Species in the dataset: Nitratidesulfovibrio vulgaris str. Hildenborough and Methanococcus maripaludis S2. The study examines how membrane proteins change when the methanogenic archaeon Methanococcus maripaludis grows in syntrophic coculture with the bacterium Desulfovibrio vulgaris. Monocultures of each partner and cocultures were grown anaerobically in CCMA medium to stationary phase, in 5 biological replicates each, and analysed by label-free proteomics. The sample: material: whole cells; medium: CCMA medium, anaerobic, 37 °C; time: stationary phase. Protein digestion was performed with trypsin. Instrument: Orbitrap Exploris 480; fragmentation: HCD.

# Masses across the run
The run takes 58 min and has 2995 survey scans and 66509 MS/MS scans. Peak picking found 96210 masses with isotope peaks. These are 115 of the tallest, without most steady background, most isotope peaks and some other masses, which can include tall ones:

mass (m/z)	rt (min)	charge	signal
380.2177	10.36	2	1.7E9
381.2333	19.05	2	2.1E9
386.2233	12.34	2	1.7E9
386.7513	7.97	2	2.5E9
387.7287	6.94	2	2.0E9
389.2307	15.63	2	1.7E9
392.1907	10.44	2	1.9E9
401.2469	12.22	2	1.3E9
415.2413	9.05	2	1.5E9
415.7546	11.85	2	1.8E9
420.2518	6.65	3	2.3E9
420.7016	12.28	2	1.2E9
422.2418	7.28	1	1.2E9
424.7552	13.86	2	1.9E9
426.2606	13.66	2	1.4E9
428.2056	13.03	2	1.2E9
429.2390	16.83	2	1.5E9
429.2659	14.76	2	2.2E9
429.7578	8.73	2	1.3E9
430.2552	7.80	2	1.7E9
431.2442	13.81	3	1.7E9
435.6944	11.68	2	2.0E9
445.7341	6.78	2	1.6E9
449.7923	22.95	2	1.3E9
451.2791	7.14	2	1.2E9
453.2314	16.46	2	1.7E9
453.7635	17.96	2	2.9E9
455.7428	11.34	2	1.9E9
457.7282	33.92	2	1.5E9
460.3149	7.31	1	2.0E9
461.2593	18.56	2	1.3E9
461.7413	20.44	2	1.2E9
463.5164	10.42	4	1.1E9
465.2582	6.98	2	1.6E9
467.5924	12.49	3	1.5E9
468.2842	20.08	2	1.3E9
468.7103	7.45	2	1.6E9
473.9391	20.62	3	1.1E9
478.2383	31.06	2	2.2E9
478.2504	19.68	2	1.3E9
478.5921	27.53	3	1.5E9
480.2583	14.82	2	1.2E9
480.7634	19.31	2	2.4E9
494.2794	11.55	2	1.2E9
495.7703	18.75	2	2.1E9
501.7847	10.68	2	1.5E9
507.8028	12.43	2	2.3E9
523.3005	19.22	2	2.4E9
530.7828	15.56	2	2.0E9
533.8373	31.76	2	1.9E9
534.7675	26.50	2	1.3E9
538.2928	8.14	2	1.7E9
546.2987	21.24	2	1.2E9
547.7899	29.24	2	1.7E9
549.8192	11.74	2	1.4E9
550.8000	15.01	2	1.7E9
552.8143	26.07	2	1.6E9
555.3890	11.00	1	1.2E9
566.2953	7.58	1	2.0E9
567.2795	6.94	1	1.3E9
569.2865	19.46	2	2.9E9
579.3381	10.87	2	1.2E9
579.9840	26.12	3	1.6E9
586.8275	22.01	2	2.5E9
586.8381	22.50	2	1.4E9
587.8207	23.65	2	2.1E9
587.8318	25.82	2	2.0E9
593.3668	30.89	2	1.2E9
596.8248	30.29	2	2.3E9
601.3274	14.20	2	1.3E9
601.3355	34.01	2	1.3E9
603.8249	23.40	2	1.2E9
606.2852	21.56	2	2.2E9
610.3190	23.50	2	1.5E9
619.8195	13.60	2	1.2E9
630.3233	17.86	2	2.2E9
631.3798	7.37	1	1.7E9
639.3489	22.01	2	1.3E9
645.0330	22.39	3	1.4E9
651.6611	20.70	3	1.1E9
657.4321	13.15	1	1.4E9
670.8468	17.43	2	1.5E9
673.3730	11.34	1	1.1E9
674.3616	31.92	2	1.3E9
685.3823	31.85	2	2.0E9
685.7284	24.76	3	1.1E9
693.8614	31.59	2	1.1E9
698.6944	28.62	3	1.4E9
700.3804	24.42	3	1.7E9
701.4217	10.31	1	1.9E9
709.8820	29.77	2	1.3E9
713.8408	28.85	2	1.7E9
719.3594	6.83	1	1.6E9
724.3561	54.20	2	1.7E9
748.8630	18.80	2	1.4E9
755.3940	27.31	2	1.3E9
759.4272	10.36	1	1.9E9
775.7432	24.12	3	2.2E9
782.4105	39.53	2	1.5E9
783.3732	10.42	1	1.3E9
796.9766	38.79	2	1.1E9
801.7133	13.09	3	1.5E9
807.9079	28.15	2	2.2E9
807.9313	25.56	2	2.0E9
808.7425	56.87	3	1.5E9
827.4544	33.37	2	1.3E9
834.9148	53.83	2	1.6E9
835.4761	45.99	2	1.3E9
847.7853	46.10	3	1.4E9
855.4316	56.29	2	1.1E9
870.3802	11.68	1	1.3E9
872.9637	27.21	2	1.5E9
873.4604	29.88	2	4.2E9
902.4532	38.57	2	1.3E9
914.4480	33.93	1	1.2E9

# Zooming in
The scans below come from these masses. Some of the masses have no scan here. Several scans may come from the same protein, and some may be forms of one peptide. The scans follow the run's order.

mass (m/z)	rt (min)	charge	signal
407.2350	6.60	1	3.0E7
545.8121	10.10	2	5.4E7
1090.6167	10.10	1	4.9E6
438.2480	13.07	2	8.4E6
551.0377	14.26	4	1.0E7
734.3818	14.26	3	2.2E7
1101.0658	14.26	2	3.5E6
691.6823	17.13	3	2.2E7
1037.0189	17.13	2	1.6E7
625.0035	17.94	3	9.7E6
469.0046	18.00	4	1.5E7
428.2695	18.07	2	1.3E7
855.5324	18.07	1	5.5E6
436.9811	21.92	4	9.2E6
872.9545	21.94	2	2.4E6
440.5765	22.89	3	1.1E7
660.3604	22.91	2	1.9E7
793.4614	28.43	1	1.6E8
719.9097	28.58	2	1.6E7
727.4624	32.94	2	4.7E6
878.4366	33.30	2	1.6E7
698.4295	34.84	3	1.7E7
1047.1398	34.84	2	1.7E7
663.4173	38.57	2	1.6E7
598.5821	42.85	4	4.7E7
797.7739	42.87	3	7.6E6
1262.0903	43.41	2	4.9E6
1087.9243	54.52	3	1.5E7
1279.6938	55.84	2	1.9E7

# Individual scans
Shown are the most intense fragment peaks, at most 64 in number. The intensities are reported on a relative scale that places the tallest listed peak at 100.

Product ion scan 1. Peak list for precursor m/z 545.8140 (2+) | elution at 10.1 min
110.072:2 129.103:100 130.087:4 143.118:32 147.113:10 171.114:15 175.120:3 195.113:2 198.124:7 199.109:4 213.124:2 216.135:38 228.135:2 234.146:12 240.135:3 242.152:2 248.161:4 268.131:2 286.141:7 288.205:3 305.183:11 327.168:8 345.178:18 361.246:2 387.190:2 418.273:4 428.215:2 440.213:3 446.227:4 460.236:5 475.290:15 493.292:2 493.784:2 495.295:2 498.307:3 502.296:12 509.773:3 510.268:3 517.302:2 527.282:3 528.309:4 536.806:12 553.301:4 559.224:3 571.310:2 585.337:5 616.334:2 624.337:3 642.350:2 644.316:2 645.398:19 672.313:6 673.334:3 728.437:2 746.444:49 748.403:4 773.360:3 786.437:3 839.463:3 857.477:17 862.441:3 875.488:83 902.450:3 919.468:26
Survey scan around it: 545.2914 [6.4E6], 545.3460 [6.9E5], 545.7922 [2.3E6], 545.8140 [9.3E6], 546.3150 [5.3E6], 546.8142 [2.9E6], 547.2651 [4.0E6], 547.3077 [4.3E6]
Call: SKETVAGLASK
Confidence: firm
Competing matches: none found
Source protein: Peptidase, M16 family (DVU_1430, Q72C54, Nitratidesulfovibrio vulgaris)
Ions assigned: 129.103 [y1-H2O] | 130.087 [y1-NH3] | 147.113 [y1] | 198.124 [b2-H2O] | 199.109 [b2-NH3] | 216.135 [b2] | 234.146 [y2] | 242.152 [internal-AGL] | 305.183 [y3] | 327.168 [b3-H2O] | 345.178 [b3] | 428.215 [b4-H2O] | 446.227 [b4] | 475.290 [y5] | 493.292 [y10-H2O(2+)] | 493.784 [y10-NH3(2+)] | 502.296 [y10(2+)] | 527.282 [b5-H2O] | 536.806 [precursor-H2O(2+)] | 616.334 [b6] | 645.398 [y7] | 728.437 [y8-H2O] | 746.444 [y8] | 786.437 [b8] | 839.463 [b9-H2O] | 857.477 [b9] | 875.488 [y9]
Likely also present: AVGNYSHITK/2 at m/z 545.29, with 171.114 [b2] | 228.135 [b3] | 248.161 [y2] | 361.246 [y3] | 498.307 [y4] | 585.337 [y5] | 748.403 [y6] | 862.441 [y7] | 919.468 [y8]

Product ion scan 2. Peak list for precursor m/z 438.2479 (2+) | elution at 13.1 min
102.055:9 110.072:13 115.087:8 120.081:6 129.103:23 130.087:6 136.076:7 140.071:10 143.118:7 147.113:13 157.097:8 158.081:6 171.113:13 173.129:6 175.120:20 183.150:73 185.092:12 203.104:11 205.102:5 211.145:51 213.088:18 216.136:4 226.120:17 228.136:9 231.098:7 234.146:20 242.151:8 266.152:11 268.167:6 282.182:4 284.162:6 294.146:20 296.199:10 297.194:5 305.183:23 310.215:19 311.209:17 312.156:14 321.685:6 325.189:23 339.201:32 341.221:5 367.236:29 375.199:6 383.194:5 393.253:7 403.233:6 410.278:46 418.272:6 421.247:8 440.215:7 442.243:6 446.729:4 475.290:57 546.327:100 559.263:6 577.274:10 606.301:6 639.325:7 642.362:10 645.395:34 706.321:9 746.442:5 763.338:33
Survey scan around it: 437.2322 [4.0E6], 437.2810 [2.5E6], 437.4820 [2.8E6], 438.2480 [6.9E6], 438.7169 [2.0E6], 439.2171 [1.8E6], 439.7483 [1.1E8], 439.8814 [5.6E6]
Relative to scan 1, the neutral mass is about 215.13 Da lighter. Shared peaks include that scan's y1, y2, y3, y5, y7 and y8. Shifted by that mass: that scan's b4 to 231.098 (b2 here).
Call: ETVAGLASK
Confidence: firm
Competing matches: none found
Source protein: Peptidase, M16 family (DVU_1430, Q72C54, Nitratidesulfovibrio vulgaris)
Ions assigned: 102.055 [a1] | 129.103 [y1-H2O] | 130.087 [y1-NH3] | 147.113 [y1] | 203.104 [a2] | 213.088 [b2-H2O] | 216.136 [y2-H2O] | 228.136 [internal-VAG] | 231.098 [b2] | 234.146 [y2] | 242.151 [internal-AGL] | 305.183 [y3] | 312.156 [b3-H2O] | 341.221 [internal-VAGL] | 383.194 [b4-H2O] | 418.272 [y4] | 440.215 [b5-H2O] | 475.290 [y5] | 546.327 [y6] | 645.395 [y7] | 746.442 [y8]

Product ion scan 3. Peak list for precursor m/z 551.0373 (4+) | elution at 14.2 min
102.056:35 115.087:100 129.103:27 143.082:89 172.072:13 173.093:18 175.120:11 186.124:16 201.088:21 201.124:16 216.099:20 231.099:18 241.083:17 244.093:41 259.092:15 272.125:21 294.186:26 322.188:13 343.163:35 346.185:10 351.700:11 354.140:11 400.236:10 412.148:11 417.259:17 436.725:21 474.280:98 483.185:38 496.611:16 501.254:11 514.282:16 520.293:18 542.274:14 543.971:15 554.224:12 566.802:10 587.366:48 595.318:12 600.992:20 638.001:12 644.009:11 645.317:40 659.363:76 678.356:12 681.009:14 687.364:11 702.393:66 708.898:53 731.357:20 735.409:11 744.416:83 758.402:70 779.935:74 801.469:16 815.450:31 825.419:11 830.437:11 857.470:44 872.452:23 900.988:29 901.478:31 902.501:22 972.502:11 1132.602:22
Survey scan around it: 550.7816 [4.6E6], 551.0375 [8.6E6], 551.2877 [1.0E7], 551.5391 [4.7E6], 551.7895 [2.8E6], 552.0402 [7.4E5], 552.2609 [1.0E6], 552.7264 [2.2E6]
Call: AAEEGNAAAVGKTETVDLGGGRK
Confidence: firm
Competing matches: none found
Source protein: Peptidase, M16 family (DVU_1430, Q72C54, Nitratidesulfovibrio vulgaris)
Ions assigned: 102.056 [immonium E] | 115.087 [a2] | 129.103 [y1-H2O] | 143.082 [b2] | 172.072 [internal-GN] | 173.093 [internal-AE-CO] | 186.124 [internal-GK] | 201.088 [internal-AE] | 201.124 [internal-TV] | 231.099 [internal-TE] | 241.083 [internal-EE-H2O] | 259.092 [internal-EE] | 272.125 [b3] | 294.186 [y6(2+)] | 343.163 [internal-DLGG] | 351.700 [y7(2+)] | 400.236 [y4-NH3] | 417.259 [y4] | 474.280 [y5] | 496.611 [y15(3+)] | 520.293 [y16(3+)] | 543.971 [y17(3+)] | 554.224 [b6-H2O] | 566.802 [y11(2+)] | 587.366 [y6] | 600.992 [y19(3+)] | 644.009 [y20(3+)] | 659.363 [y13(2+)] | 702.393 [y7] | 708.898 [y14(2+)] | 735.409 [y15-H2O(2+)] | 744.416 [y15(2+)] | 779.935 [y16(2+)] | 801.469 [y8] | 815.450 [y17(2+)] | 900.988 [y19(2+)] | 1132.602 [y11]

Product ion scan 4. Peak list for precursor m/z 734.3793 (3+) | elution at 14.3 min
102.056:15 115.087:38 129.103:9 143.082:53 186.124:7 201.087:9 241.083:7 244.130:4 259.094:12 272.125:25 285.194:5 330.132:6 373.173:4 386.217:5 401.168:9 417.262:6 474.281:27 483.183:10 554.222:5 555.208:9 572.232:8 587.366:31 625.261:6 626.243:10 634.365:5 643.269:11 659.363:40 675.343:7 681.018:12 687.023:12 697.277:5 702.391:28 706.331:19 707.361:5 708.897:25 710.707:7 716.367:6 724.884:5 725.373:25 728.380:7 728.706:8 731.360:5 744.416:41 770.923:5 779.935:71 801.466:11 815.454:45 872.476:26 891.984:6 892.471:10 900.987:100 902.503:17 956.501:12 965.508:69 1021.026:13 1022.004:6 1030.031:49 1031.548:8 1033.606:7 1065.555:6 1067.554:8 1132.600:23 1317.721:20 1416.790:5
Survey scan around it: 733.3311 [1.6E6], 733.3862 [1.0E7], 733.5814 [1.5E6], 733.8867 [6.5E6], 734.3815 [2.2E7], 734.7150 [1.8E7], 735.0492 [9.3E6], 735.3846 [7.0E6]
The same neutral mass as scan 3, in a different charge state and at about the same time. The peaks in common include scan 3's y8, y11, y13(2+), y14(2+), y15(2+), y16(2+), y17(2+) and y19(2+).
Call: AAEEGNAAAVGKTETVDLGGGRK
Confidence: firm
Competing matches: none found
Source protein: Peptidase, M16 family (DVU_1430, Q72C54, Nitratidesulfovibrio vulgaris)
Ions assigned: 102.056 [immonium E] | 115.087 [a2] | 129.103 [y1-H2O] | 143.082 [b2] | 186.124 [internal-GK] | 201.087 [internal-AE] | 241.083 [internal-EE-H2O] | 244.130 [a3] | 259.094 [internal-EE] | 272.125 [b3] | 285.194 [internal-VGK] | 330.132 [internal-AEE] | 373.173 [a4] | 401.168 [b4] | 417.262 [y4] | 474.281 [y5] | 554.222 [b6-H2O] | 555.208 [b6-NH3] | 572.232 [b6] | 587.366 [y6] | 625.261 [b7-H2O] | 626.243 [b7-NH3] | 643.269 [b7] | 659.363 [y13(2+)] | 687.023 [y21(3+)] | 697.277 [b8-NH3] | 702.391 [y7] | 708.897 [y14(2+)] | 728.380 [precursor-H2O(3+)] | 728.706 [precursor-NH3(3+)] | 744.416 [y15(2+)] | 770.923 [y16-H2O(2+)] | 779.935 [y16(2+)] | 801.466 [y8] | 815.454 [y17(2+)] | 872.476 [y18(2+)] | 891.984 [y19-H2O(2+)] | 892.471 [y19-NH3(2+)] | 900.987 [y19(2+)] | 902.503 [y9] | 956.501 [y20-H2O(2+)] | 965.508 [y20(2+)] | 1021.026 [y21-H2O(2+)] | 1030.031 [y21(2+)] | 1031.548 [y10] | 1065.555 [y22(2+)] | 1132.600 [y11] | 1317.721 [y13] | 1416.790 [y14]

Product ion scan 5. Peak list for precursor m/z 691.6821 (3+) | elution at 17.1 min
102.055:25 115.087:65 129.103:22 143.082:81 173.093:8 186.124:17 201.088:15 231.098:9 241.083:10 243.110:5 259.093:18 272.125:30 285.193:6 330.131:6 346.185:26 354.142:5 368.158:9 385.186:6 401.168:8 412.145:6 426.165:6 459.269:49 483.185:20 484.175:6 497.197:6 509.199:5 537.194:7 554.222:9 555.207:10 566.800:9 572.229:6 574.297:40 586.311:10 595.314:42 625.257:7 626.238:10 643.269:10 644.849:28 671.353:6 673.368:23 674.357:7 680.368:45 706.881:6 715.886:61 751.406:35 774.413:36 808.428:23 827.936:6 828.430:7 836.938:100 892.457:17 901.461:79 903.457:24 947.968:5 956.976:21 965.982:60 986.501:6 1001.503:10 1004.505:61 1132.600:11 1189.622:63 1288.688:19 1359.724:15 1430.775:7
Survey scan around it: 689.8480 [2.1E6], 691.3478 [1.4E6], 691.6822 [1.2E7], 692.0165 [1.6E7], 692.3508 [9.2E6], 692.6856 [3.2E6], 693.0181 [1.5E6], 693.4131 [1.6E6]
Relative to scan 4, this peptide measures about 128.09 Da lighter. The peaks in common include scan 4's b2, b3, b4, b6 and b7. Shifted by that mass: scan 4's y5 to 346.185 (y4 here), y6 to 459.269 (y5 here), y7 to 574.297 (y6 here), y8 to 673.368 (y7 here), y9 to 774.413 (y8 here).
Call: AAEEGNAAAVGKTETVDLGGGR
Confidence: firm
Competing matches: none found
Source protein: Peptidase, M16 family (DVU_1430, Q72C54, Nitratidesulfovibrio vulgaris)
Ions assigned: 102.055 [immonium E] | 115.087 [a2] | 143.082 [b2] | 173.093 [internal-AE-CO] | 186.124 [internal-GK] | 201.088 [internal-AE] | 231.098 [internal-TE] | 241.083 [internal-EE-H2O] | 243.110 [internal-GNA] | 259.093 [internal-EE] | 272.125 [b3] | 285.193 [internal-VGK] | 330.131 [internal-AEE] | 346.185 [y4] | 401.168 [b4] | 459.269 [y5] | 554.222 [b6-H2O] | 555.207 [b6-NH3] | 566.800 [y11(2+)] | 572.229 [b6] | 574.297 [y6] | 586.311 [y12-H2O(2+)] | 595.314 [y12(2+)] | 625.257 [b7-H2O] | 626.238 [b7-NH3] | 643.269 [b7] | 644.849 [y13(2+)] | 673.368 [y7] | 680.368 [y14(2+)] | 706.881 [y15-H2O(2+)] | 715.886 [y15(2+)] | 751.406 [y16(2+)] | 774.413 [y8] | 808.428 [y17(2+)] | 827.936 [y18-H2O(2+)] | 828.430 [y18-NH3(2+)] | 836.938 [y18(2+)] | 892.457 [y19-H2O(2+)] | 901.461 [y19(2+)] | 903.457 [y9] | 956.976 [y20-H2O(2+)] | 965.982 [y20(2+)] | 986.501 [y10-H2O] | 1001.503 [y21(2+)] | 1004.505 [y10] | 1132.600 [y11] | 1189.622 [y12] | 1288.688 [y13] | 1359.724 [y14] | 1430.775 [y15]

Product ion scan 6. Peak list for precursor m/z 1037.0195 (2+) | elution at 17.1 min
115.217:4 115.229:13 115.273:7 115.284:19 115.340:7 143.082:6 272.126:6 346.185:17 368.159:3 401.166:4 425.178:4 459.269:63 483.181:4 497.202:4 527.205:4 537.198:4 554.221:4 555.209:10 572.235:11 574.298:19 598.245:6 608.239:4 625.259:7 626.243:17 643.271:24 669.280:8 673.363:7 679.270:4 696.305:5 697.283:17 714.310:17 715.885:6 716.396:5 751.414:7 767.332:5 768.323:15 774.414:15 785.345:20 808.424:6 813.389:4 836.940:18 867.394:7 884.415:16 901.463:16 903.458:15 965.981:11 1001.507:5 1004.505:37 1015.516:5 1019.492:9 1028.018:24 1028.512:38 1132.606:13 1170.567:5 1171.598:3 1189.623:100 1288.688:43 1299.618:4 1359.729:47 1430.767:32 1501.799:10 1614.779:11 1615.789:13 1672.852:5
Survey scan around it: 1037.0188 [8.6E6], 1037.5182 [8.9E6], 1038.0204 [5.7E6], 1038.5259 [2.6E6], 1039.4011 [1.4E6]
The same neutral mass as scan 5, in a different charge state and at about the same time. The peaks in common include scan 5's y15, y15(2+), y16(2+), y17(2+), y18(2+), y19(2+), y20(2+) and y21(2+).
Call: AAEEGNAAAVGKTETVDLGGGR
Confidence: firm
Competing matches: none found
Source protein: Peptidase, M16 family (DVU_1430, Q72C54, Nitratidesulfovibrio vulgaris)
Ions assigned: 143.082 [b2] | 272.126 [b3] | 346.185 [y4] | 401.166 [b4] | 459.269 [y5] | 554.221 [b6-H2O] | 555.209 [b6-NH3] | 572.235 [b6] | 574.298 [y6] | 625.259 [b7-H2O] | 626.243 [b7-NH3] | 643.271 [b7] | 673.363 [y7] | 696.305 [b8-H2O] | 697.283 [b8-NH3] | 714.310 [b8] | 715.885 [y15(2+)] | 751.414 [y16(2+)] | 767.332 [b9-H2O] | 768.323 [b9-NH3] | 774.414 [y8] | 785.345 [b9] | 808.424 [y17(2+)] | 836.940 [y18(2+)] | 867.394 [b10-NH3] | 884.415 [b10] | 901.463 [y19(2+)] | 903.458 [y9] | 965.981 [y20(2+)] | 1001.507 [y21(2+)] | 1004.505 [y10] | 1028.018 [precursor-H2O(2+)] | 1028.512 [precursor-NH3(2+)] | 1132.606 [y11] | 1170.567 [b13] | 1171.598 [y12-H2O] | 1189.623 [y12] | 1288.688 [y13] | 1299.618 [b14] | 1359.729 [y14] | 1430.767 [y15] | 1501.799 [y16] | 1614.779 [b17] | 1615.789 [b17 13C] | 1672.852 [y18]

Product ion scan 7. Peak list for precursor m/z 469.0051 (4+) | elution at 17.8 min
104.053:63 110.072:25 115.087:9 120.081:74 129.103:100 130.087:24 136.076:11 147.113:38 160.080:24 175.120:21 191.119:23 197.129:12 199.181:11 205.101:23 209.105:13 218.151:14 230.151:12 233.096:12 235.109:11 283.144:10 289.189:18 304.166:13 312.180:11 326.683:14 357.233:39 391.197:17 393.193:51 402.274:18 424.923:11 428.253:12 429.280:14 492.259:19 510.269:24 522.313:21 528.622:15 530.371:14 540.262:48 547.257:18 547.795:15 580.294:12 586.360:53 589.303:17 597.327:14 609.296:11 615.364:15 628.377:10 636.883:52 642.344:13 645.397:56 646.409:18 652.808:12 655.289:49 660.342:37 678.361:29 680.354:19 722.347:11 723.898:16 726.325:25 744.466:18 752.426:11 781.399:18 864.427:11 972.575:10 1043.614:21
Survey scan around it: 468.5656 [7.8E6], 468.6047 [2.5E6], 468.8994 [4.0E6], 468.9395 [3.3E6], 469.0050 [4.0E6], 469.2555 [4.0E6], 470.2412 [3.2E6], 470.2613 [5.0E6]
Call: AFAHGPVVNVEHGPWKK
Confidence: good
Competing matches: none found
Source protein: Peptidase, M16 family (DVU_1430, Q72C54, Nitratidesulfovibrio vulgaris)
Ions assigned: 110.072 [immonium H] | 120.081 [immonium F] | 129.103 [y1-H2O] | 130.087 [y1-NH3] | 147.113 [y1] | 191.119 [a2] | 205.101 [b4-H2O(2+)] | 528.622 [y14(3+)] | 547.795 [y9(2+)] | 597.327 [y10(2+)] | 615.364 [y5] | 680.354 [b7] | 723.898 [y13(2+)] | 752.426 [y6]
Likely also present: MTKADLVDKIAAK/3 at m/z 468.61, with 218.151 [y2] | 233.096 [b2] | 289.189 [y3] | 402.274 [y4] | 530.371 [y5] | 547.257 [b5] | 645.397 [y6] | 660.342 [b6] | 744.466 [y7] | 972.575 [y9] | 1043.614 [y10]

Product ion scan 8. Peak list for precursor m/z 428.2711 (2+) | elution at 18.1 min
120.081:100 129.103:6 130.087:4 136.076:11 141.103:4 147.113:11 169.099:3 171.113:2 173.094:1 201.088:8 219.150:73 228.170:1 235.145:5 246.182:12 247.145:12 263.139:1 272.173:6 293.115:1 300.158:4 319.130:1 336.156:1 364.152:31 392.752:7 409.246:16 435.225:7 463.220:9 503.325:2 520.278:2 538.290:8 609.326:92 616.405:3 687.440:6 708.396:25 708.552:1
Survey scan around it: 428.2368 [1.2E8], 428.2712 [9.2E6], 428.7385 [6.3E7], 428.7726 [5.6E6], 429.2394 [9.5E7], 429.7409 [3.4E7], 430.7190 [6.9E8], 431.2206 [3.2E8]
Call: APALAATLK
Confidence: good
Competing matches: none found
Source protein: Peptidase, M16 family (DVU_1430, Q72C54, Nitratidesulfovibrio vulgaris)
Ions assigned: 129.103 [y1-H2O] | 130.087 [y1-NH3] | 141.103 [a2] | 147.113 [y1] | 169.099 [b2] | 392.752 [y8(2+)] | 503.325 [y5] | 616.405 [y6] | 687.440 [y7]

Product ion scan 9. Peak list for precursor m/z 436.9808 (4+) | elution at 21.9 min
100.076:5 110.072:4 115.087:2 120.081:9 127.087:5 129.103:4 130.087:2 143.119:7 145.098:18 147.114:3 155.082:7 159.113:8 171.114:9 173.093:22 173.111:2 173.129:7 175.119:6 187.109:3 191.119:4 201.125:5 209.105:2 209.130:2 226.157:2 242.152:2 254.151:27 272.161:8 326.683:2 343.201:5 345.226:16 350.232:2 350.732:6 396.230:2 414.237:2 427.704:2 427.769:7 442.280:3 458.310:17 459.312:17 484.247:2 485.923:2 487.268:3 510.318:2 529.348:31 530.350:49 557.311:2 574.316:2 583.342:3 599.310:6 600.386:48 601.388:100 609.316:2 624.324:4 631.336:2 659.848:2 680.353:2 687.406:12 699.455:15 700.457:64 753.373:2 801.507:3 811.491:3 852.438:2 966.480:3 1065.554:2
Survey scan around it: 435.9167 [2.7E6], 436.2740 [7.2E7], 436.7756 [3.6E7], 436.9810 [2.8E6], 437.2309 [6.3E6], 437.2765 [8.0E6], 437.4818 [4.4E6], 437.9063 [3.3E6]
Against scan 7, the neutral mass is about 128.10 Da lighter. Shared peaks include scan 7's b7 and y1. Moved by the same mass, divided by the ion's charge: that scan's y5 to 487.268 (y4 here), y6 to 624.324 (y5 here), y13(2+) to 659.848 (y12(2+) here), y14(3+) to 485.923 (y13(3+) here).
Call: AFAHGPVVNVEHGPWK
Confidence: good
Competing matches: none found
Source protein: Peptidase, M16 family (DVU_1430, Q72C54, Nitratidesulfovibrio vulgaris)
Ions assigned: 110.072 [immonium H] | 120.081 [immonium F] | 129.103 [y1-H2O] | 130.087 [y1-NH3] | 147.114 [y1] | 191.119 [a2] | 485.923 [y13(3+)] | 487.268 [y4] | 624.324 [y5] | 631.336 [y11(2+)] | 659.848 [y12(2+)] | 680.353 [b7] | 753.373 [y6] | 852.438 [y7] | 966.480 [y8] | 1065.554 [y9]
Likely also present: ATVAALGLR/2 at m/z 436.27, with 173.093 [b2] | 175.119 [y1] | 272.161 [b3] | 343.201 [b4] | 345.226 [y3] | 414.237 [b5] | 458.310 [y4] | 529.348 [y5] | 600.386 [y6] | 699.455 [y7]

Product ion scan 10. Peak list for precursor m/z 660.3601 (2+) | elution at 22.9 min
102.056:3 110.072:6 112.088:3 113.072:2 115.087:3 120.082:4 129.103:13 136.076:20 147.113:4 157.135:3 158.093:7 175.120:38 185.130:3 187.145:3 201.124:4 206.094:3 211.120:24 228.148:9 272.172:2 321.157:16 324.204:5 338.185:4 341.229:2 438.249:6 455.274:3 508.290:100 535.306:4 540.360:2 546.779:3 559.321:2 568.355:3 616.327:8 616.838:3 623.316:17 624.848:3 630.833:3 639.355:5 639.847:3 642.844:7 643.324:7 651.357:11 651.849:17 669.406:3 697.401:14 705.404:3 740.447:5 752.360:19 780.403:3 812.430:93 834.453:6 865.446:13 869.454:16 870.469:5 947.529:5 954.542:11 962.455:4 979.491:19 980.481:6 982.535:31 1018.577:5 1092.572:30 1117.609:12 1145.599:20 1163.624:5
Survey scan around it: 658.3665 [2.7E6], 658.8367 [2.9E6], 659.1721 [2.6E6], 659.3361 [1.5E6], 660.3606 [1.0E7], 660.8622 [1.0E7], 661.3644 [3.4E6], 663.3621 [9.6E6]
Call: ARLNIEDGLYR
Confidence: firm
Competing matches: none found
Source protein: Peptidase, M16 family (DVU_1430, Q72C54, Nitratidesulfovibrio vulgaris)
Ions assigned: 102.056 [immonium E] | 112.088 [immonium R-NH3] | 136.076 [immonium Y] | 158.093 [y1-NH3] | 175.120 [y1] | 211.120 [b2-NH3] | 228.148 [b2] | 321.157 [y2-NH3] | 324.204 [b3-NH3] | 338.185 [y2] | 341.229 [b3] | 438.249 [b4-NH3] | 455.274 [b4] | 508.290 [y4] | 540.360 [a5] | 568.355 [b5] | 616.327 [y10-NH3(2+)] | 623.316 [y5] | 651.357 [precursor-H2O(2+)] | 651.849 [precursor-NH3(2+)] | 669.406 [a6] | 697.401 [b6] | 752.360 [y6] | 812.430 [b7] | 865.446 [y7] | 869.454 [b8] | 954.542 [a9] | 962.455 [y8-NH3] | 979.491 [y8] | 982.535 [b9] | 1092.572 [y9] | 1117.609 [a10] | 1145.599 [b10]

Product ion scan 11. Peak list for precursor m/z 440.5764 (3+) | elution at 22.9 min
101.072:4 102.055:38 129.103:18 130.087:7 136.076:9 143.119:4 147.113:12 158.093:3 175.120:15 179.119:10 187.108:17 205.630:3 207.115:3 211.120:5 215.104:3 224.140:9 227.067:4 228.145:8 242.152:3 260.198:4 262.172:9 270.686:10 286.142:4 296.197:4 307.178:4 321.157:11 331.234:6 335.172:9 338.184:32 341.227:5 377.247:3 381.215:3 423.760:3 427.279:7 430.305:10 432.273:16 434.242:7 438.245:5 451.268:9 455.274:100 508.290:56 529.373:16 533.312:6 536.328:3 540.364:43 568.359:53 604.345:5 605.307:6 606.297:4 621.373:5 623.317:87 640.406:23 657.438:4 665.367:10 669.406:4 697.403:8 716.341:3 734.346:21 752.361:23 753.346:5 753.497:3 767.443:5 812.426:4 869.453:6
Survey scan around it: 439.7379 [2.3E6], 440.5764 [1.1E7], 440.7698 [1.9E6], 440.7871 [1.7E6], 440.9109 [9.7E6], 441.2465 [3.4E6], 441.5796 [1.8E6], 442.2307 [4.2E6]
Same neutral mass as scan 10, in a different charge state and at about the same time. Recurring here: scan 10's b6, b7, b8, y1, y2, y4, y5 and y6.
Call: ARLNIEDGLYR
Confidence: firm
Competing matches: none found
Source protein: Peptidase, M16 family (DVU_1430, Q72C54, Nitratidesulfovibrio vulgaris)
Ions assigned: 102.055 [immonium E] | 136.076 [immonium Y] | 158.093 [y1-NH3] | 175.120 [y1] | 211.120 [b2-NH3] | 228.145 [b2] | 286.142 [internal-DGL] | 321.157 [y2-NH3] | 338.184 [y2] | 427.279 [a4] | 434.242 [y3-NH3] | 438.245 [b4-NH3] | 451.268 [y3] | 455.274 [b4] | 508.290 [y4] | 540.364 [a5] | 568.359 [b5] | 605.307 [y5-H2O] | 623.317 [y5] | 669.406 [a6] | 697.403 [b6] | 734.346 [y6-H2O] | 752.361 [y6] | 812.426 [b7] | 869.453 [b8]

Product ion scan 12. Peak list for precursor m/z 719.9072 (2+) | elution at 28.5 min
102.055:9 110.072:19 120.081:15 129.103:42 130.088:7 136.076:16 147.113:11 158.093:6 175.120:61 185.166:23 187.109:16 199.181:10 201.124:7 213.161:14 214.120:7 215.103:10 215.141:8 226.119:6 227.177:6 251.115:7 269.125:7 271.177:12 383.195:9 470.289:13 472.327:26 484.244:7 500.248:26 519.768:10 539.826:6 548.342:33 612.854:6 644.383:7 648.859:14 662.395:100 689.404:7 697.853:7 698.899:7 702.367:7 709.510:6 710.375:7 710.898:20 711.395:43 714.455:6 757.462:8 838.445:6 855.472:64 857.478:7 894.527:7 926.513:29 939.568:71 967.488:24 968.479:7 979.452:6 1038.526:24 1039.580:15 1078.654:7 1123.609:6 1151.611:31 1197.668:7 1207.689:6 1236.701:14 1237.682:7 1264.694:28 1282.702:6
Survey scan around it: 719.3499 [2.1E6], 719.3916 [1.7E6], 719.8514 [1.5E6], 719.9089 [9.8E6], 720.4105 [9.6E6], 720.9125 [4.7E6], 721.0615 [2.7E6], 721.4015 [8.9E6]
Call: DVERPQLEALIR
Confidence: firm
Competing matches: none found
Source protein: Peptidase, M16 family (DVU_1430, Q72C54, Nitratidesulfovibrio vulgaris)
Ions assigned: 102.055 [immonium E] | 158.093 [y1-NH3] | 175.120 [y1] | 187.109 [a2] | 199.181 [internal-LI-CO] | 215.103 [b2] | 226.119 [internal-PQ] | 227.177 [internal-LI] | 271.177 [y2-NH3] | 470.289 [y8(2+)] | 472.327 [y4] | 484.244 [b8(2+)] | 500.248 [b4] | 519.768 [b9(2+)] | 539.826 [y9-NH3(2+)] | 548.342 [y9(2+)] | 612.854 [y10(2+)] | 662.395 [y11(2+)] | 710.898 [precursor-H2O(2+)] | 711.395 [precursor-NH3(2+)] | 714.455 [y6] | 838.445 [b7] | 939.568 [y8] | 967.488 [b8] | 1038.526 [b9] | 1123.609 [a10] | 1151.611 [b10] | 1207.689 [y10-NH3] | 1236.701 [a11] | 1264.694 [b11]

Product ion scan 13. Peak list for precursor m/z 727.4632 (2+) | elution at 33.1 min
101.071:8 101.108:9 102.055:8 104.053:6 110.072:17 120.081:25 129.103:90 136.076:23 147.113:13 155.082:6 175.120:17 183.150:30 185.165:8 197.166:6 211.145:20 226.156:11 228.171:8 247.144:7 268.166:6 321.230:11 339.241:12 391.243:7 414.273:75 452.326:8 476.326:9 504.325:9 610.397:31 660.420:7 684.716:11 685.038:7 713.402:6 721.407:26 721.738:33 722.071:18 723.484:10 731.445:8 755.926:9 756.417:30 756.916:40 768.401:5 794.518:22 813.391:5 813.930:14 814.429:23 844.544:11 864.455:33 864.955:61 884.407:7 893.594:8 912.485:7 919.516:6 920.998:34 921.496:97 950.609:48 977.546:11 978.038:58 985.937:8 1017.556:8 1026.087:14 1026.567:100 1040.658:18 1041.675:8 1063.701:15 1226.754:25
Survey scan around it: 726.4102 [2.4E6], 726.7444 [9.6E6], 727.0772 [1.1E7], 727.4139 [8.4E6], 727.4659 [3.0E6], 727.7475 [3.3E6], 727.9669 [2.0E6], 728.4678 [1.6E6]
Call: KVYLGVALPVPGLK
Confidence: firm
Competing matches: none found
Source protein: Peptidase, M16 family (DVU_1430, Q72C54, Nitratidesulfovibrio vulgaris)
Ions assigned: 101.108 [a1] | 129.103 [y1-H2O] | 136.076 [immonium Y] | 147.113 [y1] | 211.145 [b2-NH3] | 228.171 [b2] | 268.166 [internal-PGL] | 391.243 [b3] | 414.273 [y4] | 476.326 [a4] | 504.325 [b4] | 610.397 [y6] | 660.420 [b6] | 723.484 [y7] | 731.445 [b7] | 794.518 [y8] | 844.544 [b8] | 893.594 [y9] | 950.609 [y10] | 1040.658 [b10] | 1063.701 [y11] | 1226.754 [y12]

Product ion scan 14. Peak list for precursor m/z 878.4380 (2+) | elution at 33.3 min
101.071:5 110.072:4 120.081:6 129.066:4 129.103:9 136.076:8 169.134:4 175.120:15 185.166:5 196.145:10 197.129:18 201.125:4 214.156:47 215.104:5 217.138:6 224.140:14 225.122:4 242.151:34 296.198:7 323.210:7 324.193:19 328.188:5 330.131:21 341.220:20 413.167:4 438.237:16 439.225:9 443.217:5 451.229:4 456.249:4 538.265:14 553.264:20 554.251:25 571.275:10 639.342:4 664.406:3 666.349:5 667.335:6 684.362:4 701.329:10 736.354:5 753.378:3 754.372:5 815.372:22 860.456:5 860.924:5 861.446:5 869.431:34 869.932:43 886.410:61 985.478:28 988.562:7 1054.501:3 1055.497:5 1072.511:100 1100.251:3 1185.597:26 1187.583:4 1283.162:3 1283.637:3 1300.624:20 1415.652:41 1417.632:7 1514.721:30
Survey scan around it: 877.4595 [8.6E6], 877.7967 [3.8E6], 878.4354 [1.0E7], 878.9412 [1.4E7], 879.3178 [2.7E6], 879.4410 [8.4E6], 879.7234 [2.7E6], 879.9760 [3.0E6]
Call: QLVDDISVANYSFER
Confidence: firm
Competing matches: none found
Source protein: Peptidase, M16 family (DVU_1430, Q72C54, Nitratidesulfovibrio vulgaris)
Ions assigned: 101.071 [a1] | 120.081 [immonium F] | 136.076 [immonium Y] | 175.120 [y1] | 201.125 [internal-IS] | 214.156 [a2] | 215.104 [internal-VD] | 224.140 [b2-H2O] | 225.122 [b2-NH3] | 242.151 [b2] | 323.210 [b3-H2O] | 324.193 [b3-NH3] | 328.188 [internal-LVD] | 330.131 [internal-VDD] | 341.220 [b3] | 438.237 [b4-H2O] | 439.225 [b4-NH3] | 443.217 [internal-LVDD] | 451.229 [y3] | 456.249 [b4] | 538.265 [y4] | 553.264 [b5-H2O] | 554.251 [b5-NH3] | 571.275 [b5] | 666.349 [b6-H2O] | 667.335 [b6-NH3] | 684.362 [b6] | 701.329 [y5] | 753.378 [b7-H2O] | 754.372 [b7-NH3] | 815.372 [y6] | 869.431 [precursor-H2O(2+)] | 869.932 [precursor-H2O(2+) 13C] | 886.410 [y7] | 985.478 [y8] | 1054.501 [y9-H2O] | 1072.511 [y9] | 1185.597 [y10] | 1300.624 [y11] | 1415.652 [y12] | 1514.721 [y13]

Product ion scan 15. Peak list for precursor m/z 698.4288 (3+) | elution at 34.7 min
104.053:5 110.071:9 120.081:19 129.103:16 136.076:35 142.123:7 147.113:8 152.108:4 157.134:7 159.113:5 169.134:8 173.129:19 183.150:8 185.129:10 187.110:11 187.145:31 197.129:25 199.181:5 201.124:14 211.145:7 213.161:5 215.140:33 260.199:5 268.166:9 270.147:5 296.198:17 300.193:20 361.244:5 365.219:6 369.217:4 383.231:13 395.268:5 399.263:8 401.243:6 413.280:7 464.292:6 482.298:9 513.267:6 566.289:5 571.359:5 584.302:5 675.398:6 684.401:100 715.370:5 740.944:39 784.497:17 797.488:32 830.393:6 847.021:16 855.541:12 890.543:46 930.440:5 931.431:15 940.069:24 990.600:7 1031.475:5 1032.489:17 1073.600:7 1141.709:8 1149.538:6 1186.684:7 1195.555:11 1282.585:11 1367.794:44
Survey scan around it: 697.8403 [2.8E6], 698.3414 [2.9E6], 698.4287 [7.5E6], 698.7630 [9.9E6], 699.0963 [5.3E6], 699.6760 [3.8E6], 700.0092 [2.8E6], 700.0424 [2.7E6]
Call: LTVSVLLPEGTKAPALAATLK
Confidence: firm
Competing matches: none found
Source protein: Peptidase, M16 family (DVU_1430, Q72C54, Nitratidesulfovibrio vulgaris)
Ions assigned: 129.103 [y1-H2O] | 147.113 [y1] | 157.134 [internal-AL-CO] | 159.113 [internal-VS-CO] | 173.129 [internal-TV-CO] | 183.150 [internal-LP-CO] | 185.129 [internal-AL] | 187.110 [internal-VS] | 187.145 [a2] | 197.129 [b2-H2O] | 201.124 [internal-TV] | 211.145 [internal-LP] | 213.161 [internal-VL] | 215.140 [b2] | 260.199 [y2] | 296.198 [b3-H2O] | 300.193 [y6-NH3(2+)] | 361.244 [y3] | 383.231 [b4-H2O] | 399.263 [internal-VSVL] | 401.243 [b4] | 413.280 [internal-SVLL] | 482.298 [b5-H2O] | 513.267 [internal-PEGTK] | 571.359 [y12(2+)] | 675.398 [y14-H2O(2+)] | 684.401 [y14(2+)] | 740.944 [y15(2+)] | 784.497 [y8] | 797.488 [y16(2+)] | 847.021 [y17(2+)] | 855.541 [y9] | 890.543 [y18(2+)] | 940.069 [y19(2+)] | 990.600 [y20(2+)] | 1141.709 [y12] | 1367.794 [y14]

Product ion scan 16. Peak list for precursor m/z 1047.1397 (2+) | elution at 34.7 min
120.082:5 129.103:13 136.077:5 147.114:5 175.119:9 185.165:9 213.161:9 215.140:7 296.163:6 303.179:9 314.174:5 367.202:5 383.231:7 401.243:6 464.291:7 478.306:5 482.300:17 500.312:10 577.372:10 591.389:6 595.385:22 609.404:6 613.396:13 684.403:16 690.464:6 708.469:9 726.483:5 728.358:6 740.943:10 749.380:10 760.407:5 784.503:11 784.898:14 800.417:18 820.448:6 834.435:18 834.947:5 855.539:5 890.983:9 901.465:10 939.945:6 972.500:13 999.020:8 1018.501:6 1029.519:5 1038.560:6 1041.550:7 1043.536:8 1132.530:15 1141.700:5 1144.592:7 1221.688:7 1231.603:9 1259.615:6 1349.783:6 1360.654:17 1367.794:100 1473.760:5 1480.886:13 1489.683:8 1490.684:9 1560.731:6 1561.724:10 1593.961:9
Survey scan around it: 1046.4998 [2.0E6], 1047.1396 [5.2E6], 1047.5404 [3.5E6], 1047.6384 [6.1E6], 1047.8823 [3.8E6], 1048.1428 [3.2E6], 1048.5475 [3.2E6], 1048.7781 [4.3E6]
Same neutral mass as scan 15, at another charge and at about the same time. Shared peaks include that scan's b4, y1, y8, y9, y12, y14, y14(2+) and y15(2+).
Call: LTVSVLLPEGTKAPALAATLK
Confidence: good
Competing matches: none found
Source protein: Peptidase, M16 family (DVU_1430, Q72C54, Nitratidesulfovibrio vulgaris)
Ions assigned: 129.103 [y1-H2O] | 147.114 [y1] | 215.140 [b2] | 383.231 [b4-H2O] | 401.243 [b4] | 482.300 [b5-H2O] | 500.312 [b5] | 595.385 [b6-H2O] | 613.396 [b6] | 684.403 [y14(2+)] | 708.469 [b7-H2O] | 726.483 [b7] | 740.943 [y15(2+)] | 784.503 [y8] | 855.539 [y9] | 1141.700 [y12] | 1349.783 [y14-H2O] | 1367.794 [y14] | 1480.886 [y15] | 1593.961 [y16]
Likely also present: LVEQEKDAREALDAVLTDTAATPEAVEQK/3 at m/z 1047.54, with 213.161 [b2] | 800.417 [y7] | 901.465 [y8] | 972.500 [y9] | 1144.592 [y11] | 1259.615 [y12] | 1473.760 [y14]

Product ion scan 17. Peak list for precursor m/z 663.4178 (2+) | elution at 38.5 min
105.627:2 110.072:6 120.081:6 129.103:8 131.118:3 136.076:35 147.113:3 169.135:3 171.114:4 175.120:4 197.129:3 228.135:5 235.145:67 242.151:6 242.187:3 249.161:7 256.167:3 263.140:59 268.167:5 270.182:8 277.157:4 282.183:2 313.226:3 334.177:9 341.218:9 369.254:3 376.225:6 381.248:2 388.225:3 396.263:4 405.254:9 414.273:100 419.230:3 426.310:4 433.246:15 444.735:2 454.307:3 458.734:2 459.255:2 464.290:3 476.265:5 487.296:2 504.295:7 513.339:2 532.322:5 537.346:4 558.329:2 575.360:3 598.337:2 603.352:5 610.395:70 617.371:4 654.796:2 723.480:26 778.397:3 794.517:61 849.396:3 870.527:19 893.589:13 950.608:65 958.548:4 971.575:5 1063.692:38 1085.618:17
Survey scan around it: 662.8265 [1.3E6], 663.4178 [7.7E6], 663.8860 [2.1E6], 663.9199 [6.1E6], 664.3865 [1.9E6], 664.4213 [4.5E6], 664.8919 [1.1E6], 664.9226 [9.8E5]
Relative to scan 13, the neutral mass is about 128.09 Da lighter. Shared peaks include that scan's y1, y4, y6, y7, y8, y9, y10 and y11. Shifted by that mass: that scan's b4 to 376.225 (b3 here), b7 to 603.352 (b6 here).
Call: VYLGVALPVPGLK
Confidence: firm
Competing matches: none found
Source protein: Peptidase, M16 family (DVU_1430, Q72C54, Nitratidesulfovibrio vulgaris)
Ions assigned: 129.103 [y1-H2O] | 136.076 [immonium Y] | 147.113 [y1] | 169.135 [internal-PV-CO] | 171.114 [internal-LG] | 197.129 [internal-PV] | 228.135 [internal-GVA] | 235.145 [a2] | 242.187 [y2-H2O] | 249.161 [internal-YL-CO] | 263.140 [b2] | 268.167 [internal-PGL] | 270.182 [internal-LGV] | 277.157 [internal-YL] | 282.183 [internal-ALP] | 334.177 [internal-YLG] | 341.218 [internal-LGVA] | 376.225 [b3] | 396.263 [y4-H2O] | 405.254 [a4] | 414.273 [y4] | 433.246 [b4] | 464.290 [internal-PVPGL] | 513.339 [y5] | 575.360 [a6] | 603.352 [b6] | 610.395 [y6] | 723.480 [y7] | 794.517 [y8] | 893.589 [y9] | 950.608 [y10] | 1063.692 [y11]

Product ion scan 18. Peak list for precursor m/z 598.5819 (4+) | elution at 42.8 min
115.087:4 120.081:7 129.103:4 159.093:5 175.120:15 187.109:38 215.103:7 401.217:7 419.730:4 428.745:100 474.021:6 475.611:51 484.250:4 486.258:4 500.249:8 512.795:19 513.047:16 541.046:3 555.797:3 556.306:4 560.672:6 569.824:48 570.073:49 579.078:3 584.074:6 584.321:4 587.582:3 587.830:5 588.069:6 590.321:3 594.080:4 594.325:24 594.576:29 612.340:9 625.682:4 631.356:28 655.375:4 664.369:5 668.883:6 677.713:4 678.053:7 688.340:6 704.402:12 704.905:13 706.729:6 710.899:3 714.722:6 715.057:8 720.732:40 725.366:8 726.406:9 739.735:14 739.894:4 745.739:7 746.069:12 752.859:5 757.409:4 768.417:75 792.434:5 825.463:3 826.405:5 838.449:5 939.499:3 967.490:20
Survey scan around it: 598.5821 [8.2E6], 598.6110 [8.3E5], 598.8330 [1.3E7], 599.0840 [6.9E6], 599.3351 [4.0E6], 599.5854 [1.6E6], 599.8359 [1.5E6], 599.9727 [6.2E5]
Relative to scan 12, the neutral mass is about 952.50 Da heavier. Shared peaks include scan 12's b2, b4, b7, b8, b8(2+) and y1.
Call: DVERPQLEALIRDWLRPER
Confidence: firm
Competing matches: none found
Source protein: Peptidase, M16 family (DVU_1430, Q72C54, Nitratidesulfovibrio vulgaris)
Ions assigned: 159.093 [immonium W] | 175.120 [y1] | 187.109 [a2] | 215.103 [b2] | 401.217 [y3] | 419.730 [b7(2+)] | 428.745 [y6(2+)] | 475.611 [y11(3+)] | 484.250 [b8(2+)] | 486.258 [y7(2+)] | 500.249 [b4] | 512.795 [y16(4+)] | 513.047 [y16(4+) 13C] | 555.797 [y8-NH3(2+)] | 569.824 [y18(4+)] | 570.073 [y18(4+) 13C] | 594.080 [precursor-H2O(4+)] | 594.325 [precursor-NH3(4+)] | 594.576 [precursor-NH3(4+) 13C] | 612.340 [b15(3+)] | 631.356 [y15(3+)] | 664.369 [b16(3+)] | 668.883 [y10-NH3(2+)] | 704.402 [y11-NH3(2+)] | 704.905 [y11-NH3(2+) 13C] | 710.899 [b12(2+)] | 725.366 [b6] | 726.406 [y17(3+)] | 739.735 [b18(3+)] | 768.417 [b13(2+)] | 825.463 [y13-NH3(2+)] | 838.449 [b7] | 939.499 [a8] | 967.490 [b8]

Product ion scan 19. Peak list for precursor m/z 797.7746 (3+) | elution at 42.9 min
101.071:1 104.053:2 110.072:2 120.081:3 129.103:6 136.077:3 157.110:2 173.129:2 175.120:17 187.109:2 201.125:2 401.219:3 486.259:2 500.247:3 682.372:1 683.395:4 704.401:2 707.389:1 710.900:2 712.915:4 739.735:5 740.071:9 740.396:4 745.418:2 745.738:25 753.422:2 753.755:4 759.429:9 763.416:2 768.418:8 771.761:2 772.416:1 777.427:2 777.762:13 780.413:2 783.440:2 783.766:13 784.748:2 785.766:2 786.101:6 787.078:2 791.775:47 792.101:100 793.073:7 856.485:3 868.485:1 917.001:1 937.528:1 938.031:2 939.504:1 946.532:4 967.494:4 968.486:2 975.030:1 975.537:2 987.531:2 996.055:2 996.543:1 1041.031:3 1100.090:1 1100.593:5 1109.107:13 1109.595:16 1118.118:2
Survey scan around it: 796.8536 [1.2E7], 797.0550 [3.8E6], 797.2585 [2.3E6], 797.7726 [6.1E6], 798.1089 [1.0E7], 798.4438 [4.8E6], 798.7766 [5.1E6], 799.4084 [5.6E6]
Same neutral mass as scan 18, in a different charge state and at about the same time. The peaks in common include that scan's b4, b8, b12(2+), b13(2+), y1, y3 and y7(2+).
Call: DVERPQLEALIRDWLRPER
Confidence: good
Competing matches: none found
Source protein: Peptidase, M16 family (DVU_1430, Q72C54, Nitratidesulfovibrio vulgaris)
Ions assigned: 101.071 [immonium Q] | 157.110 [y1-H2O] | 175.120 [y1] | 187.109 [a2] | 401.219 [y3] | 486.259 [y7(2+)] | 500.247 [b4] | 683.395 [y16(3+)] | 704.401 [y11-NH3(2+)] | 710.900 [b12(2+)] | 712.915 [y11(2+)] | 759.429 [y18(3+)] | 768.418 [b13(2+)] | 777.427 [y12(2+)] | 791.775 [precursor-H2O(3+)] | 792.101 [precursor-NH3(3+)] | 856.485 [y6] | 937.528 [y15-H2O(2+)] | 938.031 [y15-NH3(2+)] | 946.532 [y15(2+)] | 967.494 [b8] | 987.531 [b16-NH3(2+)] | 996.055 [b16(2+)] | 1100.090 [b18-H2O(2+)] | 1100.593 [b18-NH3(2+)] | 1109.107 [b18(2+)] | 1109.595 [y8-H2O]

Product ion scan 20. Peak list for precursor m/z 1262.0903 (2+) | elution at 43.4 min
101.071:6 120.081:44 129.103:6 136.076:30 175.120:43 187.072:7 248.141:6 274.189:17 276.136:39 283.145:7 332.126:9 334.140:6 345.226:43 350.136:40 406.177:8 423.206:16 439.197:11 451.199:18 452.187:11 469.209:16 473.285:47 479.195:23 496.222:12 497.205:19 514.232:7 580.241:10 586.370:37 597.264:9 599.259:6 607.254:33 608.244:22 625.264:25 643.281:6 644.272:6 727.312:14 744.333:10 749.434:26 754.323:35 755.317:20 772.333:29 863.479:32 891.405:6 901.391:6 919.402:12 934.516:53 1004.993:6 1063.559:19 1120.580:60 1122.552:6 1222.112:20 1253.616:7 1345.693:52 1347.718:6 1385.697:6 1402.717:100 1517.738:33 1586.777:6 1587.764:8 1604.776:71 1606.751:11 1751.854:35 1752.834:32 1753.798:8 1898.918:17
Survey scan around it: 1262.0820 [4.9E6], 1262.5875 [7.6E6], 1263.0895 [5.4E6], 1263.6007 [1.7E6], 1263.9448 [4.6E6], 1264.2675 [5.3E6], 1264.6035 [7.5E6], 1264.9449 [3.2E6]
Call: EGYFQFFSDGPQGEANYLQAVR
Confidence: firm
Competing matches: none found
Source protein: Peptidase, M16 family (DVU_1430, Q72C54, Nitratidesulfovibrio vulgaris)
Ions assigned: 101.071 [immonium Q] | 120.081 [immonium F] | 136.076 [immonium Y] | 175.120 [y1] | 187.072 [b2] | 248.141 [internal-FQ-CO] | 274.189 [y2] | 276.136 [internal-FQ] | 332.126 [b3-H2O] | 345.226 [y3] | 350.136 [b3] | 423.206 [internal-FQF] | 439.197 [internal-YFQ] | 469.209 [a4] | 473.285 [y4] | 479.195 [b4-H2O] | 496.222 [internal-GYFQ] | 497.205 [b4] | 586.370 [y5] | 597.264 [internal-PQGEAN] | 607.254 [b5-H2O] | 608.244 [b5-NH3] | 625.264 [b5] | 749.434 [y6] | 754.323 [b6-H2O] | 772.333 [b6] | 863.479 [y7] | 891.405 [a7] | 901.391 [b7-H2O] | 919.402 [b7] | 934.516 [y8] | 1004.993 [y18-H2O(2+)] | 1063.559 [y9] | 1120.580 [y10] | 1345.693 [y12] | 1385.697 [y13-NH3] | 1402.717 [y13] | 1517.738 [y14] | 1586.777 [y15-H2O] | 1604.776 [y15] | 1751.854 [y16] | 1898.918 [y17]

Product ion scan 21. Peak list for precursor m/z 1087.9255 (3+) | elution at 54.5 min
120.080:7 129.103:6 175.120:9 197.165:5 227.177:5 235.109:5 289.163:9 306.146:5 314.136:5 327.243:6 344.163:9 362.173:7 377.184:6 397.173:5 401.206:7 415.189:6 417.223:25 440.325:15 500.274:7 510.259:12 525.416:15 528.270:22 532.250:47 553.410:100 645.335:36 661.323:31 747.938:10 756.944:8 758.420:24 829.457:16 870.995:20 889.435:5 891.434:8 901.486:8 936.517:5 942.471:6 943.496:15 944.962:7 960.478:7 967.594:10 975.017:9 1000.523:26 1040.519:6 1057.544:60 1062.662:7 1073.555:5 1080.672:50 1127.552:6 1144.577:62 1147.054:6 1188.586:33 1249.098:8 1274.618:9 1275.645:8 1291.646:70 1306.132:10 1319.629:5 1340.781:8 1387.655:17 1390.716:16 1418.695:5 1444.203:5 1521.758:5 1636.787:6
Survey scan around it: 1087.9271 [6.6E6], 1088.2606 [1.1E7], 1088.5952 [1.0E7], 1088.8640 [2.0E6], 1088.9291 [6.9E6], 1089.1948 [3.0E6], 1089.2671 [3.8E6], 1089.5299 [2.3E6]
Call: KVVLIPDTTLPYTALDMVFSGGNALLDQNR
Confidence: good
Competing matches: none found
Source protein: Peptidase, M16 family (DVU_1430, Q72C54, Nitratidesulfovibrio vulgaris)
Ions assigned: 120.080 [immonium F] | 175.120 [y1] | 227.177 [internal-LI] | 235.109 [internal-FS] | 289.163 [y2] | 314.136 [internal-PDT] | 327.243 [b3] | 344.163 [internal-PYT-H2O] | 362.173 [internal-PYT] | 401.206 [internal-TALD] | 417.223 [y3] | 440.325 [b4] | 525.416 [a5] | 528.270 [internal-PDTTL] | 532.250 [y4] | 553.410 [b5] | 645.335 [y5] | 661.323 [internal-PYTALD] | 747.938 [b14-H2O(2+)] | 756.944 [b14(2+)] | 758.420 [y6] | 829.457 [y7] | 870.995 [b16(2+)] | 936.517 [b17(2+)] | 943.496 [y8] | 967.594 [b9] | 1000.523 [y9] | 1040.519 [y10-NH3] | 1057.544 [y10] | 1062.662 [b10-H2O] | 1080.672 [b10] | 1127.552 [y11-NH3] | 1144.577 [y11] | 1274.618 [y12-NH3] | 1291.646 [y12] | 1340.781 [b12] | 1390.716 [y13] | 1521.758 [y14] | 1636.787 [y15]

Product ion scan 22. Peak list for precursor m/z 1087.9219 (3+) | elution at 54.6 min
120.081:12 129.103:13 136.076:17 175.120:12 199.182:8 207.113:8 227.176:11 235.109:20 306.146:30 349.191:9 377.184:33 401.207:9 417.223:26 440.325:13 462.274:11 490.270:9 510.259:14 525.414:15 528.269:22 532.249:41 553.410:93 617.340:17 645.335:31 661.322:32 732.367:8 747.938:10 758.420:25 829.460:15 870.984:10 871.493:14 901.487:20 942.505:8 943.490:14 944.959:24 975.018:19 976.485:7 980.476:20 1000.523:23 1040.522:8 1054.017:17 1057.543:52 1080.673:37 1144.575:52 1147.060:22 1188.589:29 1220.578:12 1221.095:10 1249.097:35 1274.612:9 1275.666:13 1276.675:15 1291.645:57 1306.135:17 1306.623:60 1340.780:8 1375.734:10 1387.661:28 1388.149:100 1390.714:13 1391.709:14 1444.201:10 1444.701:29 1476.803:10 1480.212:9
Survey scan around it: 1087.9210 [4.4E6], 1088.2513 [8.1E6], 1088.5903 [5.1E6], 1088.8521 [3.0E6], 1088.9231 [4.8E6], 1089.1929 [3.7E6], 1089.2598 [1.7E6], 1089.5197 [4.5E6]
Same precursor as scan 21 and at about the same time. Shared peaks include scan 21's y5, y6, y7, y9, y10, y11, y12 and y13.
Call: KVVLIPDTTLPYTALDMVFSGGNALLDQNR
Confidence: firm
Competing matches: none found
Source protein: Peptidase, M16 family (DVU_1430, Q72C54, Nitratidesulfovibrio vulgaris)
Ions assigned: 120.081 [immonium F] | 136.076 [immonium Y] | 175.120 [y1] | 199.182 [internal-LI-CO] | 227.176 [internal-LI] | 401.207 [internal-TALD] | 417.223 [y3] | 440.325 [b4] | 525.414 [a5] | 528.269 [internal-PDTTL] | 532.249 [y4] | 553.410 [b5] | 645.335 [y5] | 661.322 [internal-PYTALD] | 747.938 [b14-H2O(2+)] | 758.420 [y6] | 829.460 [y7] | 1000.523 [y9] | 1040.522 [y10-NH3] | 1057.543 [y10] | 1080.673 [b10] | 1144.575 [y11] | 1274.612 [y12-NH3] | 1291.645 [y12] | 1340.780 [b12] | 1390.714 [y13] | 1391.709 [y13 13C]
Likely also present: YAAAIYNGFWFAPEREAMQAMIDVSQQR/3 at m/z 1088.52, with 235.109 [b2] | 306.146 [b3] | 377.184 [b4] | 490.270 [b5] | 617.340 [y5] | 732.367 [y6] | 1306.623 [y11]

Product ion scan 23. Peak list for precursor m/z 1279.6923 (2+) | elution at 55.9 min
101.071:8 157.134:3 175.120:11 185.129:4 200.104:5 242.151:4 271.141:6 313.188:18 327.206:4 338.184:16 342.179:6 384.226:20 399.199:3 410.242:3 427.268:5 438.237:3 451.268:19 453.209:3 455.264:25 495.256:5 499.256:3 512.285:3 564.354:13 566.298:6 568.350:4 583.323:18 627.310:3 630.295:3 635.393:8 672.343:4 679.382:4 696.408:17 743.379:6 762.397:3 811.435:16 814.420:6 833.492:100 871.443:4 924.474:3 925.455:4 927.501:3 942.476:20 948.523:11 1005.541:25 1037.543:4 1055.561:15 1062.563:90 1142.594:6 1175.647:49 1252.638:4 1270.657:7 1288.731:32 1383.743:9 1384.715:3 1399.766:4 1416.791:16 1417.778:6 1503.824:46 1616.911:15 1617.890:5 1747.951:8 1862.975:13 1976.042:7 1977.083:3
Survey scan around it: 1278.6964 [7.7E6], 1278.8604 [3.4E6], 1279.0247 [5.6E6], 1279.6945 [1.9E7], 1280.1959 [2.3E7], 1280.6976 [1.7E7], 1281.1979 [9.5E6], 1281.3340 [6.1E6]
Call: ALQAAQLDMLSQLLGGDPTALLYR
Confidence: firm
Competing matches: none found
Source protein: Peptidase, M16 family (DVU_1430, Q72C54, Nitratidesulfovibrio vulgaris)
Ions assigned: 101.071 [immonium Q] | 157.134 [a2] | 175.120 [y1] | 185.129 [b2] | 200.104 [internal-QA] | 242.151 [internal-LQ] | 271.141 [internal-QAA] | 313.188 [b3] | 338.184 [y2] | 384.226 [b4] | 399.199 [internal-QAAQ] | 427.268 [a5] | 438.237 [b5-NH3] | 451.268 [y3] | 455.264 [b5] | 564.354 [y4] | 566.298 [b6-NH3] | 583.323 [b6] | 635.393 [y5] | 679.382 [b7-NH3] | 696.408 [b7] | 811.435 [b8] | 833.492 [y7] | 925.455 [b9-NH3] | 942.476 [b9] | 948.523 [y8] | 1005.541 [y9] | 1037.543 [b10-H2O] | 1055.561 [b10] | 1062.563 [y10] | 1142.594 [b11] | 1175.647 [y11] | 1252.638 [b12-H2O] | 1270.657 [b12] | 1288.731 [y12] | 1383.743 [b13] | 1399.766 [y13-NH3] | 1416.791 [y13] | 1503.824 [y14] | 1616.911 [y15] | 1747.951 [y16] | 1862.975 [y17]

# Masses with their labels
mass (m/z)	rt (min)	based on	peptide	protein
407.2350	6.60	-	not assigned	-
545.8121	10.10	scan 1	SKETVAGLASK	Peptidase, M16 family (Q72C54)
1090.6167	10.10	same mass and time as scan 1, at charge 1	SKETVAGLASK	Peptidase, M16 family (Q72C54)
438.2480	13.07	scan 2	ETVAGLASK	Peptidase, M16 family (Q72C54)
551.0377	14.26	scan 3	AAEEGNAAAVGKTETVDLGGGRK	Peptidase, M16 family (Q72C54)
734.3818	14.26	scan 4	AAEEGNAAAVGKTETVDLGGGRK	Peptidase, M16 family (Q72C54)
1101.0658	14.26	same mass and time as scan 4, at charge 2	AAEEGNAAAVGKTETVDLGGGRK	Peptidase, M16 family (Q72C54)
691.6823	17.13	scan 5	AAEEGNAAAVGKTETVDLGGGR	Peptidase, M16 family (Q72C54)
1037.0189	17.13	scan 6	AAEEGNAAAVGKTETVDLGGGR	Peptidase, M16 family (Q72C54)
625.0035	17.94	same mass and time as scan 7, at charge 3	AFAHGPVVNVEHGPWKK	Peptidase, M16 family (Q72C54)
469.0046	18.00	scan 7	AFAHGPVVNVEHGPWKK	Peptidase, M16 family (Q72C54)
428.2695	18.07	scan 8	APALAATLK	Peptidase, M16 family (Q72C54)
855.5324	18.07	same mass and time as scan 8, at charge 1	APALAATLK	Peptidase, M16 family (Q72C54)
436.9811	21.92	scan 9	AFAHGPVVNVEHGPWK	Peptidase, M16 family (Q72C54)
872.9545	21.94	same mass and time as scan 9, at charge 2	AFAHGPVVNVEHGPWK	Peptidase, M16 family (Q72C54)
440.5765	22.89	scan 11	ARLNIEDGLYR	Peptidase, M16 family (Q72C54)
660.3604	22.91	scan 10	ARLNIEDGLYR	Peptidase, M16 family (Q72C54)
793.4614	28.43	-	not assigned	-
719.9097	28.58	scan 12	DVERPQLEALIR	Peptidase, M16 family (Q72C54)
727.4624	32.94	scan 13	KVYLGVALPVPGLK	Peptidase, M16 family (Q72C54)
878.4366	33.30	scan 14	QLVDDISVANYSFER	Peptidase, M16 family (Q72C54)
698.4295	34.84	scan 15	LTVSVLLPEGTKAPALAATLK	Peptidase, M16 family (Q72C54)
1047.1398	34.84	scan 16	LTVSVLLPEGTKAPALAATLK	Peptidase, M16 family (Q72C54)
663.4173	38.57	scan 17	VYLGVALPVPGLK	Peptidase, M16 family (Q72C54)
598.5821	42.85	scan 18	DVERPQLEALIRDWLRPER	Peptidase, M16 family (Q72C54)
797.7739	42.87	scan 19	DVERPQLEALIRDWLRPER	Peptidase, M16 family (Q72C54)
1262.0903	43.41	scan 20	EGYFQFFSDGPQGEANYLQAVR	Peptidase, M16 family (Q72C54)
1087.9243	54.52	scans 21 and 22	KVVLIPDTTLPYTALDMVFSGGNALLDQNR	Peptidase, M16 family (Q72C54)
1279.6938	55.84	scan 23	ALQAAQLDMLSQLLGGDPTALLYR	Peptidase, M16 family (Q72C54)

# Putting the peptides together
- Scans 1, 2, 3, 4, 5, 6, 7, 8, 9, 10, 11, 12, 13, 14, 15, 16, 17, 18, 19, 20, 21, 22 and 23: 17 peptides of Peptidase, M16 family (DVU_1430, Q72C54, Nitratidesulfovibrio vulgaris). These scans cover residues 248-301, 308-322, 364-447 and 456-507 of its 868 residues.